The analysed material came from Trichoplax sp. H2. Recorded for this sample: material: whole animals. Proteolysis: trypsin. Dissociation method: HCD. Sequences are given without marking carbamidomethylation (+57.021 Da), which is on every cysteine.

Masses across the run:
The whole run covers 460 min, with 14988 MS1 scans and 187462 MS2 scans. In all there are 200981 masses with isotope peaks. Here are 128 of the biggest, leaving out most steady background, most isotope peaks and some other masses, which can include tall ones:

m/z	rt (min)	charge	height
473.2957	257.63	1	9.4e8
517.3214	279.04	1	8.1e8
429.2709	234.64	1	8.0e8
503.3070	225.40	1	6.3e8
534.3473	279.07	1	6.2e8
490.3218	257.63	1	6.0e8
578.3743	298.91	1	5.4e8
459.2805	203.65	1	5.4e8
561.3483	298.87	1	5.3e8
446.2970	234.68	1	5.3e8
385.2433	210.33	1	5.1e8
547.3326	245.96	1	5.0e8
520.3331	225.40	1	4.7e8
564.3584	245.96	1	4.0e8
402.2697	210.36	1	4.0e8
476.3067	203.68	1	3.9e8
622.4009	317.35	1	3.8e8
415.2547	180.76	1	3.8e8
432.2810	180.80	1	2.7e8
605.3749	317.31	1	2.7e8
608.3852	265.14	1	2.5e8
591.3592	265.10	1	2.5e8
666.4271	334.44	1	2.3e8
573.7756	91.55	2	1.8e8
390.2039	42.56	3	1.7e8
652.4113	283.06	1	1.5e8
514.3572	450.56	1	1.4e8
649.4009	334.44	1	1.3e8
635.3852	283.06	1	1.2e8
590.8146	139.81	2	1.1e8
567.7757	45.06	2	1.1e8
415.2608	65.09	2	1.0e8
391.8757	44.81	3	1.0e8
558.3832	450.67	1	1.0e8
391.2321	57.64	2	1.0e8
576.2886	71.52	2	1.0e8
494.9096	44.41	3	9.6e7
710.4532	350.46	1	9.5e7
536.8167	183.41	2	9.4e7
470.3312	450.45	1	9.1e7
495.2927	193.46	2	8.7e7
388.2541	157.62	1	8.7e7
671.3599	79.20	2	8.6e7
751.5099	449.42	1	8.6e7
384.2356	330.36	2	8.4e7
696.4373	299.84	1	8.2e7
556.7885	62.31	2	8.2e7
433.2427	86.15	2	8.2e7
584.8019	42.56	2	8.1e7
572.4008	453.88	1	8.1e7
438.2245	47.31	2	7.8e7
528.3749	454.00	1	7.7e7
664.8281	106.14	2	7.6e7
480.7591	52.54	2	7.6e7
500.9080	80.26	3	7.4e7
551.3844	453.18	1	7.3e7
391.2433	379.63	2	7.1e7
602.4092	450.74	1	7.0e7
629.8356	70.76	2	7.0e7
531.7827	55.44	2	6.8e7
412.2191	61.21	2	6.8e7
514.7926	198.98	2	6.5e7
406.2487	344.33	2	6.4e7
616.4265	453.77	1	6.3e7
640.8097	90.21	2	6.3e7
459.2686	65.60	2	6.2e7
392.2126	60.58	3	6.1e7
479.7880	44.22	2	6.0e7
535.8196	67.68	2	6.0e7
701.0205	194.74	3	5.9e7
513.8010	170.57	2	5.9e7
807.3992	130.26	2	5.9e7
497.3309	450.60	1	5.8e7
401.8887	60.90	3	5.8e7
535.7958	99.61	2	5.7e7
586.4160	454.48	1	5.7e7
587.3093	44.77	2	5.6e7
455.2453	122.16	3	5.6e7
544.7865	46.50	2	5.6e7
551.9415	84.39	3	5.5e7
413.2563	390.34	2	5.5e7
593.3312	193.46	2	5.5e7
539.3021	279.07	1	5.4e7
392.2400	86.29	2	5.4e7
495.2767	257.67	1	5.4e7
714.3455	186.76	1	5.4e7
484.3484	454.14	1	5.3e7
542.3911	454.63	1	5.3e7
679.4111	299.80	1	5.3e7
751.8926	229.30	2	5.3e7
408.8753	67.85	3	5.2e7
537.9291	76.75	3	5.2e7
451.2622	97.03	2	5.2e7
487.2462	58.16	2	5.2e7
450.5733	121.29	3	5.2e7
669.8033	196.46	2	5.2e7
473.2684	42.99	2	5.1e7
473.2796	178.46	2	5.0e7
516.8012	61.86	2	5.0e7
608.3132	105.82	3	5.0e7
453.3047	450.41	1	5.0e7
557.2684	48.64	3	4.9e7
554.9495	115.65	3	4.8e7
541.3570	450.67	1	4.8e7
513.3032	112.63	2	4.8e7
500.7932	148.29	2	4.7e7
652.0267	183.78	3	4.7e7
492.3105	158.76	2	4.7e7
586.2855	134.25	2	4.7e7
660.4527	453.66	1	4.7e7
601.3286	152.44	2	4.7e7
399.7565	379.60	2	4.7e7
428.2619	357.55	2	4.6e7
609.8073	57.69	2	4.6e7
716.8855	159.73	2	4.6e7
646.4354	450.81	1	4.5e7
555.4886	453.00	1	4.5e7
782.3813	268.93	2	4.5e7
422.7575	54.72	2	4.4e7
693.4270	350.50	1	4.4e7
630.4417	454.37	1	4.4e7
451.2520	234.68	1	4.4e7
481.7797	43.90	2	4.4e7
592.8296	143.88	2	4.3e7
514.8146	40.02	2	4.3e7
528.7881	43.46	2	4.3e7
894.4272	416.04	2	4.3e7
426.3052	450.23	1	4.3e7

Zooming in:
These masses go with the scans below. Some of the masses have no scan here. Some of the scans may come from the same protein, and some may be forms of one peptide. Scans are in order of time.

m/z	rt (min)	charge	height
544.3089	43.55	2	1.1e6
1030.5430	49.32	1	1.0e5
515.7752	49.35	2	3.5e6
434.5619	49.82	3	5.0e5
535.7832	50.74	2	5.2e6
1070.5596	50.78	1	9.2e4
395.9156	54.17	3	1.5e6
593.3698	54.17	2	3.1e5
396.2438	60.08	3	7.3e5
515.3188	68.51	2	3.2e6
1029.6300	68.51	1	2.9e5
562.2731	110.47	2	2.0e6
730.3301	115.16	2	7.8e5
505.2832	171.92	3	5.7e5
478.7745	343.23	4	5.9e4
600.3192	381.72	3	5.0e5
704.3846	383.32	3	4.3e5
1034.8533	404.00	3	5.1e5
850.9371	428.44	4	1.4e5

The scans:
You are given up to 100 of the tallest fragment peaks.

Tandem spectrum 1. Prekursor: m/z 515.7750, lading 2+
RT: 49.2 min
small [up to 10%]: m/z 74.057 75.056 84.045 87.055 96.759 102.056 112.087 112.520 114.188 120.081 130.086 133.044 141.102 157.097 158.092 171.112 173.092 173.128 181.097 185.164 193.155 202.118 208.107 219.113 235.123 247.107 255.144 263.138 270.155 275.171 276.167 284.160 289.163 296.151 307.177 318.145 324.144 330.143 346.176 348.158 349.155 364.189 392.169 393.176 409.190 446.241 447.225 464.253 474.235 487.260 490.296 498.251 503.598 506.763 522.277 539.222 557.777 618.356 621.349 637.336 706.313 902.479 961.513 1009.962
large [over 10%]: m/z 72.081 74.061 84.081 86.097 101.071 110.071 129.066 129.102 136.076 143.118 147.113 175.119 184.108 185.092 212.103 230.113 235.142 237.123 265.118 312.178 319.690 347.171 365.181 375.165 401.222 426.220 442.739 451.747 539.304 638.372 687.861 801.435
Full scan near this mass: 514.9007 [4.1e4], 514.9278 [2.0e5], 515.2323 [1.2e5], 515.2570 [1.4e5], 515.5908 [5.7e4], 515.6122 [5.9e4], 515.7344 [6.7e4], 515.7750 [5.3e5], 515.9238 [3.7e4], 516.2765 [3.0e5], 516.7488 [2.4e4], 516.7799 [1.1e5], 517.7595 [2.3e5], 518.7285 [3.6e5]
Identified fragments:
y(1) +R 175.119
y(2) +H 312.178
y(3) +N 426.220
y(4) +I 539.304
y(4)(2+) 270.155
y(5) +V 638.372
y(5)(2+) 319.690
y(6) +Y 801.435
y(6)(2+) 401.222
y(7) +T 902.479
y(7)(2+) 451.747
y(8)(2+) +A 487.260
b(2) +GA 129.066
b(3) +T 230.113
b(4) +Y 393.176
y(1)-NH3 158.092
y(3)-NH3 409.190
y(4)-NH3 522.277
y(5)-NH3 621.349
y(7)-H2O(2+) 442.739
b(3)-H2O 212.103
b(4)-H2O 375.165
b(5)-H2O 474.235
a(2) 101.071
a(3) 202.118
a(4) 365.181
internal AT 173.092
internal YV-CO 235.142
internal TY-CO 237.123
internal TY-H2O 247.107
internal YV 263.138
internal TY 265.118
internal TYV-H2O 346.176
internal TYV 364.189
imm. V 72.081
imm. T 74.061
imm. L/I 86.097
imm. N 87.055
imm. H 110.071
imm. R-NH3 112.087
imm. Y 136.076
Candidate: GATYVINHR
Posterior probability: 0.99
Lower-ranked matches: none found

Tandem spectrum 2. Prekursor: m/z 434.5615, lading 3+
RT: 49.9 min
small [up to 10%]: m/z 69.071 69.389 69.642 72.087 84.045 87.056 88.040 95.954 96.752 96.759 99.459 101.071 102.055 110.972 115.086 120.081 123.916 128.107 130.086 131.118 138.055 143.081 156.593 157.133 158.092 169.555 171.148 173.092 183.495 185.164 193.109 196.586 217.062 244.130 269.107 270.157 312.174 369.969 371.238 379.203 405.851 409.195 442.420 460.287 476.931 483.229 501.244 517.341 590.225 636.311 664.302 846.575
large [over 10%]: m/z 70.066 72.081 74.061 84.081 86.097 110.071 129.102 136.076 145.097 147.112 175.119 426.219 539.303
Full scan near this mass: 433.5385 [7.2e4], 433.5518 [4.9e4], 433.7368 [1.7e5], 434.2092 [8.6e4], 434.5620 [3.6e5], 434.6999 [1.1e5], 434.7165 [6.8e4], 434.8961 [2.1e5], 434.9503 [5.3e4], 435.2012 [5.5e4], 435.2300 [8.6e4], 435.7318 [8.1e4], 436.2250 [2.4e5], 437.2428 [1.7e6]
Compared with scan 1, this peptide measures about 271.13 Da heavier. Shared peaks include that scan's y(1), y(2), y(3), y(4) and y(4)(2+). Moved by the same mass: that scan's b(3) to 501.244 (b(5) here), b(4) to 664.302 (b(6) here).
Identified fragments:
y(1) +R 175.119
y(2) +H 312.174
y(2)(2+) 156.593
y(3) +N 426.219
y(4) +I 539.303
y(4)(2+) 270.157
b(5) 501.244
b(6) +Y 664.302
y(1)-NH3 158.092
y(3)-NH3 409.195
b(5)-H2O 483.229
a(1) 88.040
a(6) 636.311
internal AT-CO 145.097
internal AT 173.092
imm. V 72.081
imm. T 74.061
imm. L/I 86.097
imm. N 87.056
imm. H 110.071
imm. Y 136.076
Candidate: DRGATYVINHR
Posterior probability: 0.99
Lower-ranked matches: none found

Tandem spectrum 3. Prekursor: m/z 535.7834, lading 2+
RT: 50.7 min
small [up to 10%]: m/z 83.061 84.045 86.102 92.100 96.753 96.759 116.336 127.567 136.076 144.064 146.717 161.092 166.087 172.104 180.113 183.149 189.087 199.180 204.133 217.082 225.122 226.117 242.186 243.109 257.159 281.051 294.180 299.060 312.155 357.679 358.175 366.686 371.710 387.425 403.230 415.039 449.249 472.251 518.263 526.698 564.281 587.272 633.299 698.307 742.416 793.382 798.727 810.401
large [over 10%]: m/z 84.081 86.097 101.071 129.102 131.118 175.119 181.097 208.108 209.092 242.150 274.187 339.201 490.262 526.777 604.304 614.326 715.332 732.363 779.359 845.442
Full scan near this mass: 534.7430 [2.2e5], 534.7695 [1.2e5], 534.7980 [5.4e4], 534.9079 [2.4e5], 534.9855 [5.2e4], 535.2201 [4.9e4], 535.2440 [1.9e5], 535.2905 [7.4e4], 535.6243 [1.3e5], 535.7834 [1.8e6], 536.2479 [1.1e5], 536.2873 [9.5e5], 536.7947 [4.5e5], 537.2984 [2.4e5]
Identified fragments:
y(1) +R 175.119
y(2) +V 274.187
y(3) +E 403.230
y(4) +S 490.262
y(5) +N 604.304
y(6) +Q 732.363
y(6)(2+) 366.686
y(7) +L 845.442
b(2) +QP 226.117
b(3) +L 339.201
y(2)-NH3 257.159
y(4)-H2O 472.251
y(5)-NH3 587.272
y(6)-NH3 715.332
y(6)-H2O(2+) 357.679
y(6)-NH3(2+) 358.175
b(2)-H2O 208.108
b(2)-NH3 209.092
b(4)-H2O 449.249
b(5)-NH3 564.281
a(1) 101.071
precursor-H2O(2+) 526.777
internal SE-CO 189.087
internal SE 217.082
internal LQ 242.150
internal QN 243.109
imm. E-H2O 84.045
imm. L/I 86.097
Candidate: QPLQNSEVR
Posterior probability: 0.99
Lower-ranked matches: none found

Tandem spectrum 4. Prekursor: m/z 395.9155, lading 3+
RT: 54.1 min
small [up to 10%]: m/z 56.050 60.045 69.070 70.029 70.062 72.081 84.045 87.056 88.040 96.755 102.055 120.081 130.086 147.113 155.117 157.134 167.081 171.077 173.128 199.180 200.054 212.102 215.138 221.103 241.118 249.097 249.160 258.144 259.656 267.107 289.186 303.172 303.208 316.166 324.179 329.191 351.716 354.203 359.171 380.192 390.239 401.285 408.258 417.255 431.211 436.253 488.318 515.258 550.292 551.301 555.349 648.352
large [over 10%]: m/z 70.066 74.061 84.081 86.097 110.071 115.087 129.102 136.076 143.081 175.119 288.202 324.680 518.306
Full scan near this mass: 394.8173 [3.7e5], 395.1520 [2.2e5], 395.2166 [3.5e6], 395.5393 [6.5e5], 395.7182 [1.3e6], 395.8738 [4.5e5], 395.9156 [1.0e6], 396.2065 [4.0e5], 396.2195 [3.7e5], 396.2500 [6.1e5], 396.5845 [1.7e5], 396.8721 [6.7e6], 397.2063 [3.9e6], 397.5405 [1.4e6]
Identified fragments:
y(1) +R 175.119
y(3) +NK 417.255
y(4) +T 518.306
y(4)(2+) 259.656
y(6)(2+) +AI 351.716
y(7)(2+) +L 408.258
b(2) +KE 258.144
b(5) +ILA 555.349
b(2)-NH3 241.118
b(3)-NH3 354.203
precursor-NH3(3+) 390.239
imm. T 74.061
imm. E-H2O 84.045
imm. K-NH3 84.081
imm. L/I 86.097
imm. N 87.056
imm. E 102.055
Candidate: KEILAITNKR
Posterior probability: 0.99
Lower-ranked matches: none found

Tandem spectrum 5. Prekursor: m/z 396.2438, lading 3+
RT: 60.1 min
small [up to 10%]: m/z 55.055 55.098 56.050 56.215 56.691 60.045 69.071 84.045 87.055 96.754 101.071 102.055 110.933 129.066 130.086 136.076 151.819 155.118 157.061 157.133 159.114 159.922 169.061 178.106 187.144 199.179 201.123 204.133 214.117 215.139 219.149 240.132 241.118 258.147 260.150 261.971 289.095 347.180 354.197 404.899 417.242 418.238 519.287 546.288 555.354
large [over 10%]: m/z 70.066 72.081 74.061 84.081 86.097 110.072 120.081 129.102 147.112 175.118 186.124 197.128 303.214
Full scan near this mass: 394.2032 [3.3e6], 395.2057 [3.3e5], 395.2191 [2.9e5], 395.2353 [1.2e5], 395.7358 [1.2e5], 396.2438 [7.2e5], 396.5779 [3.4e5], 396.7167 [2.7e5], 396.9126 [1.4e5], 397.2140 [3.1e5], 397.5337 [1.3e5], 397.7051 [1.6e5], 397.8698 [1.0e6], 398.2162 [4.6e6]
Identified fragments:
y(1) +R 175.118
y(2) +K 303.214
y(3) +D 418.238
y(4) +T 519.287
y(4)(2+) 260.150
b(2) +KE 258.147
b(5) +ILA 555.354
b(2)-H2O 240.132
b(2)-NH3 241.118
b(3)-NH3 354.197
imm. T 74.061
imm. E-H2O 84.045
imm. K-NH3 84.081
imm. L/I 86.097
imm. E 102.055
Candidate: KEILAITDKR
Posterior probability: 0.80
Lower-ranked matches: none found

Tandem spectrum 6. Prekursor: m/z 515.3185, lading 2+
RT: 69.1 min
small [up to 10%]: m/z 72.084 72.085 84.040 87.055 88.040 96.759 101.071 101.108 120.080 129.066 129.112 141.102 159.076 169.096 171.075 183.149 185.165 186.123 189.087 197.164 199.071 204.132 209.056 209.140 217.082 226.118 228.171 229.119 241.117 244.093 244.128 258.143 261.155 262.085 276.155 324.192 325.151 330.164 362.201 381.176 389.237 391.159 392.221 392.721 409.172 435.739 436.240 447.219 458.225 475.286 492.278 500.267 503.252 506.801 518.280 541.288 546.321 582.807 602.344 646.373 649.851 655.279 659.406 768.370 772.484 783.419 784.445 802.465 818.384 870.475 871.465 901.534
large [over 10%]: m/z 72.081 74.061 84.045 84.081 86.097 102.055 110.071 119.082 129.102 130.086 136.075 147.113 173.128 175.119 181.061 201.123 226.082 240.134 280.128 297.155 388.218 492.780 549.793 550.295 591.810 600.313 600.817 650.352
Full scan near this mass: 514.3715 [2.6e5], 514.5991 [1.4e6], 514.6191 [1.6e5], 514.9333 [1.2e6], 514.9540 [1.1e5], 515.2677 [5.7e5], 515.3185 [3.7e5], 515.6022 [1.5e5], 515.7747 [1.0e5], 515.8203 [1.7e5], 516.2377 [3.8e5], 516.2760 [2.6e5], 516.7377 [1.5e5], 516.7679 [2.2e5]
Relative to scan 4, this peptide measures about 156.10 Da lighter. Shared peaks include scan 4's b(2). Shifted by that mass: scan 4's y(3) to 261.155 (y(2) here), y(4) to 362.201 (y(3) here).
Identified fragments:
y(1) +K 147.113
y(2) +N 261.155
y(3) +T 362.201
y(4) +I 475.286
y(5) +A 546.321
y(6) +L 659.406
y(7) +I 772.484
y(8) +E 901.534
b(2) +KE 258.143
y(1)-H2O 129.102
y(1)-NH3 130.086
y(2)-NH3 244.128
b(2)-H2O 240.134
b(2)-NH3 241.117
a(1) 101.108
precursor-NH3(2+) 506.801
imm. T 74.061
imm. E-H2O 84.045
imm. K-NH3 84.081
imm. L/I 86.097
imm. N 87.055
imm. E 102.055
Candidate: KEILAITNK
Posterior probability: 0.99
Lower-ranked matches: none found

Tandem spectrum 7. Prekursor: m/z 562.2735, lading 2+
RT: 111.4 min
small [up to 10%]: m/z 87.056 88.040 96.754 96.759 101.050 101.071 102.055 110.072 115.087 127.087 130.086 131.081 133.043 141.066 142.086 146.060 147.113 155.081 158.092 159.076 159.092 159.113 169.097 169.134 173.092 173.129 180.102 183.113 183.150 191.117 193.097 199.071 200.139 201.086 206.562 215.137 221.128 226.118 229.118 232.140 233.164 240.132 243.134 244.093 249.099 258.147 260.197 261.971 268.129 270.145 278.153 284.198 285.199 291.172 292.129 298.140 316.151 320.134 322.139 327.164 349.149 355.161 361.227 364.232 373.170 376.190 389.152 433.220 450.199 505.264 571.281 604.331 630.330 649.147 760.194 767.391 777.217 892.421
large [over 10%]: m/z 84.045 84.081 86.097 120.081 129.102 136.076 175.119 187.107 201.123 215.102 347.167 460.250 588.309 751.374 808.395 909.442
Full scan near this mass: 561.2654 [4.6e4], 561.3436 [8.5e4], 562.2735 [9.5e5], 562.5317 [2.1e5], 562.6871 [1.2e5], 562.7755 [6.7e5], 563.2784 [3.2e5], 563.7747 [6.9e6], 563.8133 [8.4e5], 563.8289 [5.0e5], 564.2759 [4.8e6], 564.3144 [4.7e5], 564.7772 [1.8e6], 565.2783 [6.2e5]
Identified fragments:
y(1) +R 175.119
y(3) +GD 347.167
y(4) +I 460.250
y(5) +Q 588.309
y(6) +Y 751.374
y(6)(2+) 376.190
y(7) +G 808.395
y(8) +T 909.442
b(2) +DV 215.102
b(3) +T 316.151
b(4) +G 373.170
y(1)-NH3 158.092
y(5)-NH3 571.281
y(8)-NH3 892.421
b(3)-H2O 298.140
b(4)-H2O 355.161
a(1) 88.040
a(2) 187.107
internal TG-CO 131.081
internal TG-H2O 141.066
internal TG 159.076
internal VT-CO 173.129
internal VT-H2O 183.113
internal VT 201.123
internal YQ 292.129
internal TGY 322.139
internal GYQ 349.149
internal TGYQ 450.199
imm. Q-NH3 84.045
imm. L/I 86.097
imm. Q 101.071
imm. Y 136.076
Candidate: DVTGYQIGDR
Posterior probability: 0.99
Lower-ranked matches: none found

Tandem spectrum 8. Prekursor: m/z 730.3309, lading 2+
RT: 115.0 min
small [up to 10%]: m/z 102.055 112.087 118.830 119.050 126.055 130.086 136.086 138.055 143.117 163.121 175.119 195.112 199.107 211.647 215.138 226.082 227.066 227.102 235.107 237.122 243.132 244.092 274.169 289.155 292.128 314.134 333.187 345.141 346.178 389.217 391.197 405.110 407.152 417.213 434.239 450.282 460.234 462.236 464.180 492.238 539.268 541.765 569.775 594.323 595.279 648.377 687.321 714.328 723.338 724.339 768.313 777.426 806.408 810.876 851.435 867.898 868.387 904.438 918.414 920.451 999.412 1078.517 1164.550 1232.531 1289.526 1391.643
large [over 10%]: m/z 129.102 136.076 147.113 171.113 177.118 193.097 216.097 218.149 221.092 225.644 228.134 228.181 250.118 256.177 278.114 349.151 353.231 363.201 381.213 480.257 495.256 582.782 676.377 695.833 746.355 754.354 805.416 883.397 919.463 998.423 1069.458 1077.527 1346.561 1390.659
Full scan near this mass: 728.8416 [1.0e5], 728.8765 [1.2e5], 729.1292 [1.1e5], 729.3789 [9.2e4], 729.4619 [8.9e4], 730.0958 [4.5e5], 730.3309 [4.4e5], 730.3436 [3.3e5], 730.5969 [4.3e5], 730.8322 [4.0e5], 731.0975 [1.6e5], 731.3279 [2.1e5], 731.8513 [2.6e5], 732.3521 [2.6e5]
Identified fragments:
y(1) +K 147.113
y(2) +A 218.149
y(3) +Y 381.213
y(4) +N 495.256
y(5) +V 594.323
y(6) +C 754.354
y(7) +E 883.397
y(8) +D 998.423
y(9) +A 1069.458
y(10) +Y 1232.531
y(12) +GG 1346.561
b(2) +LG 171.113
b(3) +G 228.134
b(4) +Y 391.197
b(5) +A 462.236
y(1)-H2O 129.102
y(1)-NH3 130.086
y(3)-H2O 363.201
a(2) 143.117
a(5) 434.239
internal GGY 278.114
internal GYA 292.128
internal NYA 349.151
internal DEC 405.110
imm. E 102.055
imm. Y 136.076
Candidate: LGGYADECVNYAK
Posterior probability: 0.99
Lower-ranked matches: none found

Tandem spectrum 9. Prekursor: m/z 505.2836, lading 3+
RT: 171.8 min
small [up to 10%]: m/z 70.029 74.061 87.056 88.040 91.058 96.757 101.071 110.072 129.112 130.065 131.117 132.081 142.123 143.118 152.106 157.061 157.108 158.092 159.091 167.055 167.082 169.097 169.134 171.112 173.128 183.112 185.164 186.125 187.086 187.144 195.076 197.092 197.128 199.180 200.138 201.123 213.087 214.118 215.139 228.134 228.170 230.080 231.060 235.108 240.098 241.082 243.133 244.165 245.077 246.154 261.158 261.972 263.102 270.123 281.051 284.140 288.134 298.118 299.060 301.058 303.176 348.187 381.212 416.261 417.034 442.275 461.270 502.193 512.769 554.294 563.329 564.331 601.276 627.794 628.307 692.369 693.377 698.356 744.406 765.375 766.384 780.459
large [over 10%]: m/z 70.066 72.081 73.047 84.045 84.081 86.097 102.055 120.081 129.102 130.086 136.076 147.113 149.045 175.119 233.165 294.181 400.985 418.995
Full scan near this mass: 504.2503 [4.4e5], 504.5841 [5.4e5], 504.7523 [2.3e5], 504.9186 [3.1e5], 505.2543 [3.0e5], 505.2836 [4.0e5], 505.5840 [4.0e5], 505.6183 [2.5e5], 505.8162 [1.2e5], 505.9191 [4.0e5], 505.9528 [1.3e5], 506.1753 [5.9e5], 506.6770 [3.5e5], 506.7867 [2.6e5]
Identified fragments:
y(1) +K 147.113
y(1)(2+) 74.061
y(2) +N 261.158
y(3) +S 348.187
y(4) +I 461.270
y(6) +PW 744.406
b(2) +VN 214.118
y(1)-H2O 129.102
y(1)-NH3 130.086
b(2)-NH3 197.092
a(2) 186.125
imm. P 70.066
imm. V 72.081
imm. K-NH3 84.081
imm. L/I 86.097
imm. N 87.056
imm. D 88.040
imm. W 159.091
Candidate: VNLDTVKPWISNK
Posterior probability: 0.98
Lower-ranked matches: none found

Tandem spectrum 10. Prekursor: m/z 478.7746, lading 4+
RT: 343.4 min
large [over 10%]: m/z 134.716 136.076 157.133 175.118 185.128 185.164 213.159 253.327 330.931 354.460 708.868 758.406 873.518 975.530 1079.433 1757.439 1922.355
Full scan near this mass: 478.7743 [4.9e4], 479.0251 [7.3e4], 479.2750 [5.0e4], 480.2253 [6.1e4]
Identified fragments:
y(1) +R 175.118
y(12)(2+) 708.868
y(13)(2+) +V 758.406
b(2) +VI 213.159
a(2) 185.164
internal IA-CO 157.133
internal IA 185.128
Candidate: VIAIVGDDEKIELVKDR
Posterior probability: 0.90
Lower-ranked matches: none found

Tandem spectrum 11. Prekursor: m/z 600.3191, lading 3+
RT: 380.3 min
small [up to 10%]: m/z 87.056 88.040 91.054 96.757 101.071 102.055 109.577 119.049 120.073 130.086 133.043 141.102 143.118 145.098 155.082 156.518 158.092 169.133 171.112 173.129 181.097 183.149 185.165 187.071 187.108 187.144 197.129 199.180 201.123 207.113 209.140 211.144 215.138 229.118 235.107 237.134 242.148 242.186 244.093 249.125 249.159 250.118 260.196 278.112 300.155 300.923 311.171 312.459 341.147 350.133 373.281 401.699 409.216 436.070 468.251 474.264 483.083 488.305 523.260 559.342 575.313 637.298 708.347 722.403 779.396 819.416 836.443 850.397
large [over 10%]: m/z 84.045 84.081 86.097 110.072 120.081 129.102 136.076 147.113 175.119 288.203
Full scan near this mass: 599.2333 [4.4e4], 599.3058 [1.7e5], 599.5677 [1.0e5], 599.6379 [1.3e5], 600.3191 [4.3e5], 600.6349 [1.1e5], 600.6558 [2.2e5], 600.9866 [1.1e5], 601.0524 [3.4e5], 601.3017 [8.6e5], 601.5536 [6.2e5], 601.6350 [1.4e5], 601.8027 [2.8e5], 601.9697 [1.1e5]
Identified fragments:
y(1) +K 147.113
y(2) +L 260.196
y(3) +I 373.281
y(3)(2+) 187.144
y(4) +D 488.305
y(5) +A 559.342
y(6) +Y 722.403
y(7) +N 836.443
y(13)(2+) 779.396
b(2) +IK 242.186
b(7) 850.397
y(1)-H2O 129.102
y(1)-NH3 130.086
y(7)-NH3 819.416
internal ADI 300.155
internal YAD 350.133
imm. E-H2O 84.045
imm. K-NH3 84.081
imm. L/I 86.097
imm. N 87.056
imm. D 88.040
imm. E 102.055
imm. C(cam) 133.043
imm. Y 136.076
Candidate: IKVEYCGINYADILK
Posterior probability: 0.99
Lower-ranked matches: none found

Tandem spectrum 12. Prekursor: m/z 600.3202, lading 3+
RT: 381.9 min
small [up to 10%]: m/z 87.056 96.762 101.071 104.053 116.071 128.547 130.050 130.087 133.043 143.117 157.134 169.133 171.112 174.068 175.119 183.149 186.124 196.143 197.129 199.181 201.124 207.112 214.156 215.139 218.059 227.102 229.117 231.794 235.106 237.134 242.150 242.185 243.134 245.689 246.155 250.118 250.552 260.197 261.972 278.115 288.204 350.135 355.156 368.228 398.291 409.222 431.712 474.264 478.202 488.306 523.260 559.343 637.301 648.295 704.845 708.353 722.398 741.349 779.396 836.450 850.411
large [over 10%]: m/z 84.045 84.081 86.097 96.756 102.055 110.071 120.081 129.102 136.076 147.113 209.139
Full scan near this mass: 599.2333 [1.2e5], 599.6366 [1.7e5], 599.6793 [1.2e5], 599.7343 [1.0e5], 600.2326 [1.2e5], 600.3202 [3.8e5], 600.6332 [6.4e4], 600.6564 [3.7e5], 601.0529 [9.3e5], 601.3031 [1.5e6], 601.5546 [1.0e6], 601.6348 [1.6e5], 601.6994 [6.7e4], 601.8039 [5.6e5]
Same precursor as scan 11, but 2 min later. The peaks in common include that scan's b(2), b(7), y(1), y(2), y(4), y(5), y(6) and y(7).
Identified fragments:
y(1) +K 147.113
y(2) +L 260.197
y(4) +DI 488.306
y(5) +A 559.343
y(6) +Y 722.398
y(7) +N 836.450
b(2) +IK 242.185
b(7) 850.411
y(1)-H2O 129.102
y(1)-NH3 130.087
internal GI-CO 143.117
internal GI 171.112
internal VE-CO 201.124
internal YA-CO 207.112
internal CG 218.059
internal VE 229.117
internal YA 235.106
internal NY-CO 250.118
internal NY 278.115
internal YAD 350.135
imm. E-H2O 84.045
imm. K-NH3 84.081
imm. L/I 86.097
imm. N 87.056
imm. E 102.055
imm. C(cam) 133.043
imm. Y 136.076
Candidate: IKVEYCGINYADILK
Posterior probability: 0.99
Lower-ranked matches: none found

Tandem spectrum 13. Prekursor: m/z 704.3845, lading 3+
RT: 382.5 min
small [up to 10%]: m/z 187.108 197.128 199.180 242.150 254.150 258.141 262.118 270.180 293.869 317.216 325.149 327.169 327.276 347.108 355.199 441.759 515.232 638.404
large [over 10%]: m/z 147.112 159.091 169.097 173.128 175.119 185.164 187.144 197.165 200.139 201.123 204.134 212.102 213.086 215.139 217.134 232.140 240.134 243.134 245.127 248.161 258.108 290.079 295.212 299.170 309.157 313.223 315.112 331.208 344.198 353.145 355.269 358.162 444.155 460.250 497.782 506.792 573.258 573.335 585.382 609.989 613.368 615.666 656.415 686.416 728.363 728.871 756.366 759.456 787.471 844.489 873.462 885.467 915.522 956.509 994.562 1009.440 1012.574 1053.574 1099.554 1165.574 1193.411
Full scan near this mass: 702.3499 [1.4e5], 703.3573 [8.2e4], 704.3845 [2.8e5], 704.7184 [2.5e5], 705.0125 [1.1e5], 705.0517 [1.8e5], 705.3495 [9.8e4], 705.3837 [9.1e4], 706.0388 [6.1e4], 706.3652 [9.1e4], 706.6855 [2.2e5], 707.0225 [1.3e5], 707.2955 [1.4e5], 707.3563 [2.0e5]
Identified fragments:
y(1) +R 175.119
y(2) +G 232.140
y(3) +V 331.208
y(4) +E 460.250
y(5) +I 573.335
y(6) +I 686.416
y(7) +T 787.471
y(8) +G 844.489
y(9) +A 915.522
y(10) +P 1012.574
y(10)(2+) 506.792
y(14)(2+) 728.363
y(18)(2+) 956.509
b(2) +AK 200.139
b(3) +L 313.223
b(6) +PFV 656.415
b(10) 1099.554
y(10)-H2O 994.562
y(10)-H2O(2+) 497.782
b(3)-H2O 295.212
b(4)-NH3(2+) 197.128
b(6)-H2O 638.404
internal PA 169.097
internal TI-CO 187.144
internal TI 215.139
internal PF-CO 217.134
internal IE 243.134
internal PF 245.127
internal VPG 254.150
internal CE 290.079
internal PGC 315.112
internal PFV 344.198
internal PGCE 444.155
Candidate: AKLPFVPGCEPAGTIIEVGR
Posterior probability: 0.99
Lower-ranked matches: none found

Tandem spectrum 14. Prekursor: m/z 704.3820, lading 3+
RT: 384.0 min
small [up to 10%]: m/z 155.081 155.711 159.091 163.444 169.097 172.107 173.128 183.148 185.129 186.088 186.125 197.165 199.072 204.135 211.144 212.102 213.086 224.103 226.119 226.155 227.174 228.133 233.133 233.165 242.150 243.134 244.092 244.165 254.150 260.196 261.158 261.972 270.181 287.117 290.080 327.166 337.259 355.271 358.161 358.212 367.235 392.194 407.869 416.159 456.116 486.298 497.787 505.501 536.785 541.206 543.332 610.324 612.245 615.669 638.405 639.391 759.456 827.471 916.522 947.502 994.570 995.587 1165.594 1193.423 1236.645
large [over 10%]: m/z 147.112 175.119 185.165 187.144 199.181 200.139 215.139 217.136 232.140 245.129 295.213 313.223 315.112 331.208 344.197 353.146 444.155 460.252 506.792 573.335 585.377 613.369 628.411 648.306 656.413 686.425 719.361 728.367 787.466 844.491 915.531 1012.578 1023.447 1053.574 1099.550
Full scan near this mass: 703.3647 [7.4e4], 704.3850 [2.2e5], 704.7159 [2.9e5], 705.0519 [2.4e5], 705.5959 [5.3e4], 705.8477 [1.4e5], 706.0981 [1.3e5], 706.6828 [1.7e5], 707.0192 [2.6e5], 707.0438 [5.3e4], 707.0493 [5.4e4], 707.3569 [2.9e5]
The same precursor as scan 13, but 2 min later. Shared peaks include that scan's y(5), y(6), y(7), y(8), y(9), y(10), y(10)(2+) and y(14)(2+).
Identified fragments:
y(1) +R 175.119
y(2) +G 232.140
y(3) +V 331.208
y(4) +E 460.252
y(5) +I 573.335
y(6) +I 686.425
y(7) +T 787.466
y(8) +G 844.491
y(9) +A 915.531
y(10) +P 1012.578
y(10)(2+) 506.792
y(14)(2+) 728.367
b(2) +AK 200.139
b(3) +L 313.223
b(6) +PFV 656.413
b(10) 1099.550
y(10)-H2O 994.570
y(10)-H2O(2+) 497.787
y(14)-H2O(2+) 719.361
y(18)-H2O(2+) 947.502
b(3)-H2O 295.213
b(6)-H2O 638.405
b(6)-NH3 639.391
internal PG 155.081
internal PA 169.097
internal LP-CO 183.148
internal TI-CO 187.144
internal II-CO 199.181
internal LP 211.144
internal TI 215.139
internal PF-CO 217.136
internal PAG 226.119
internal II 227.174
internal IE 243.134
internal PF 245.129
internal VPG 254.150
internal CE 290.080
internal PGC 315.112
internal PAGT 327.166
internal PFV 344.197
internal LPF 358.212
internal PGCE 444.155
internal PGCEP 541.206
internal PGCEPA 612.245
Candidate: AKLPFVPGCEPAGTIIEVGR
Posterior probability: 0.99
Lower-ranked matches: none found

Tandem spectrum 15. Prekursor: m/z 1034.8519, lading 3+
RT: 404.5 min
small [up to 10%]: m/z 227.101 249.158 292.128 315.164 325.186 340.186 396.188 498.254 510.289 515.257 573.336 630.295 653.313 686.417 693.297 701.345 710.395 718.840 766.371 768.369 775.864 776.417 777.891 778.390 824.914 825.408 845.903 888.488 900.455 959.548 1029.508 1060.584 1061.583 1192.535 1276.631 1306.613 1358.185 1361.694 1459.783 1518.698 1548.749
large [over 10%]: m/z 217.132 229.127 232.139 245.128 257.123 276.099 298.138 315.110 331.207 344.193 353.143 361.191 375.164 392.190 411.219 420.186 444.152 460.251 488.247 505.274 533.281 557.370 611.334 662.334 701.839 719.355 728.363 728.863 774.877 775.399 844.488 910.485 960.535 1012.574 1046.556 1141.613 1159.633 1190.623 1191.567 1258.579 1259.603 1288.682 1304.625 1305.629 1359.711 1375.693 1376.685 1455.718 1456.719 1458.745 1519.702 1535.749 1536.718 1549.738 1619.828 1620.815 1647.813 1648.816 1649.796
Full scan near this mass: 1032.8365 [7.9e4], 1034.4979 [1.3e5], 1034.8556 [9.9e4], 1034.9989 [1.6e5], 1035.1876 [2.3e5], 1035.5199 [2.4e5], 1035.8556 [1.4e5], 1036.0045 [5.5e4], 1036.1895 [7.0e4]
Identified fragments:
y(2) +GR 232.139
y(3) +V 331.207
y(4) +E 460.251
y(5) +I 573.336
y(6) +I 686.417
y(8) +GT 844.488
y(10) +PA 1012.574
y(11) +E 1141.613
y(14) +PGC 1455.718
y(14)(2+) 728.363
y(15)(2+) +V 777.891
b(3) +SMG 276.099
b(11) 1304.625
b(12)(2+) +P 701.345
b(13) +F 1548.749
b(13)(2+) 774.877
b(14) +V 1647.813
y(14)-H2O(2+) 719.355
b(13)-NH3(2+) 766.371
a(11) 1276.631
a(14) 1619.828
internal EPA 298.138
internal PGC 315.110
internal PEL 340.186
internal PFV 344.193
internal PGCE 444.152
y(14)(2+) iso1 728.863
y(15)(2+) iso1 778.390
b(11) iso1 1305.629
y(14) iso1 1456.719
b(14) iso1 1648.816
Candidate: SMGLYQERPELPFVPGCEPAGTIIEVGR
Posterior probability: 0.99
Lower-ranked matches: none found

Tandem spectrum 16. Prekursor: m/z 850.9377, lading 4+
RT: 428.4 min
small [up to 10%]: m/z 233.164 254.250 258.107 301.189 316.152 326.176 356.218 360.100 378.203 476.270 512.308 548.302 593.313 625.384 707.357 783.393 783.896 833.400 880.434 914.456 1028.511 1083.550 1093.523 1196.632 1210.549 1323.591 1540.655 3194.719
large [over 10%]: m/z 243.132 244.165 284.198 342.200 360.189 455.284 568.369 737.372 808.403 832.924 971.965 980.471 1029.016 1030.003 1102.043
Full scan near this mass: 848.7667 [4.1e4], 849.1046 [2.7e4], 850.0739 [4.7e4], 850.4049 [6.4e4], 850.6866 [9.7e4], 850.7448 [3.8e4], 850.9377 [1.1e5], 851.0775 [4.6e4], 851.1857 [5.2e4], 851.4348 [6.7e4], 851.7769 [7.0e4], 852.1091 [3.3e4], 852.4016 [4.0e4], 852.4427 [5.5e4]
Identified fragments:
y(2) +PK 244.165
y(13)(2+) 783.393
y(14)(2+) +V 832.924
y(15)(2+) +Y 914.456
y(16)(2+) +D 971.965
y(17)(2+) +I 1028.511
y(18)(2+) +F 1102.043
b(3) +VLE 342.200
b(4) +I 455.284
b(5) +L 568.369
b(6) +G 625.384
b(11) 1196.632
y(18)-NH3(2+) 1093.523
internal LE 243.132
internal ILG 284.198
internal LEI 356.218
internal EDD 360.100
y(13)(2+) iso1 783.896
y(17)(2+) iso1 1029.016
Candidate: VLEILGIEDDVFIDYVINMLESERHPDPK as its M+2 isotope
Posterior probability: 0.90
Lower-ranked matches: none found

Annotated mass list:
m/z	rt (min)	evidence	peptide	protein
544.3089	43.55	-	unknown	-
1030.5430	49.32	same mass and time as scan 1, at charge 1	GATYVINHR	Enoyl reductase (ER) domain-containing protein (B3RLZ5)
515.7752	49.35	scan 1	GATYVINHR	Enoyl reductase (ER) domain-containing protein (B3RLZ5)
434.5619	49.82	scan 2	DRGATYVINHR	Enoyl reductase (ER) domain-containing protein (B3RLZ5)
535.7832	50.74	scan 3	QPLQNSEVR	Enoyl reductase (ER) domain-containing protein (B3RLZ5)
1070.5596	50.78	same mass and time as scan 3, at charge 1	QPLQNSEVR	Enoyl reductase (ER) domain-containing protein (B3RLZ5)
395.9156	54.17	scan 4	KEILAITNKR	a variant or close relative of Enoyl reductase (ER) domain-containing protein (B3RLZ5)
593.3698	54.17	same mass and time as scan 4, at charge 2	KEILAITNKR	a variant or close relative of Enoyl reductase (ER) domain-containing protein (B3RLZ5)
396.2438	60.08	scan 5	KEILAITDKR (uncertain)	Enoyl reductase (ER) domain-containing protein (B3RLZ5), if the peptide is right
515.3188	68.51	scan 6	KEILAITNK	a variant or close relative of Enoyl reductase (ER) domain-containing protein (B3RLZ5)
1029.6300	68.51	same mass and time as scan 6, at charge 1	KEILAITNK	a variant or close relative of Enoyl reductase (ER) domain-containing protein (B3RLZ5)
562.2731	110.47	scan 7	DVTGYQIGDR	Enoyl reductase (ER) domain-containing protein (B3RLZ5)
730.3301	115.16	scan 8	LGGYADECVNYAK	a variant or close relative of Enoyl reductase (ER) domain-containing protein (B3RLZ5)
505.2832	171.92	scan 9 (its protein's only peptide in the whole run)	VNLDTVKPWISNK	PWI domain-containing protein (B3RXQ9) (rests on one peptide)
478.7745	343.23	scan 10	VIAIVGDDEKIELVKDR	Enoyl reductase (ER) domain-containing protein (B3RLZ5)
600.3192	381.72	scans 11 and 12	IKVEYCGINYADILK	Enoyl reductase (ER) domain-containing protein (B3RLZ5)
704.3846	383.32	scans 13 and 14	AKLPFVPGCEPAGTIIEVGR	a variant or close relative of Enoyl reductase (ER) domain-containing protein (B3RLZ5)
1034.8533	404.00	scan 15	SMGLYQERPELPFVPGCEPAGTIIEVGR	Enoyl reductase (ER) domain-containing protein (B3RLZ5)
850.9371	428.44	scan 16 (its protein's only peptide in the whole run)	VLEILGIEDDVFIDYVINMLESERHPDPK as its M+2 isotope	PWI domain-containing protein (B3RXQ9) (rests on one peptide)

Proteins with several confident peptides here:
- Scans 1, 2, 3, 4, 6, 7, 8, 10, 11, 12, 13, 14 and 15: 11 peptides of Enoyl reductase (ER) domain-containing protein (TRIADDRAFT_52178, B3RLZ5, Trichoplax adhaerens) or of its close relatives. Scan 5 may belong here too.
- Scans 9 and 16: 2 peptides of PWI domain-containing protein (TRIADDRAFT_7832, B3RXQ9, Trichoplax adhaerens). These scans cover residues 36-77 of its 130 residues.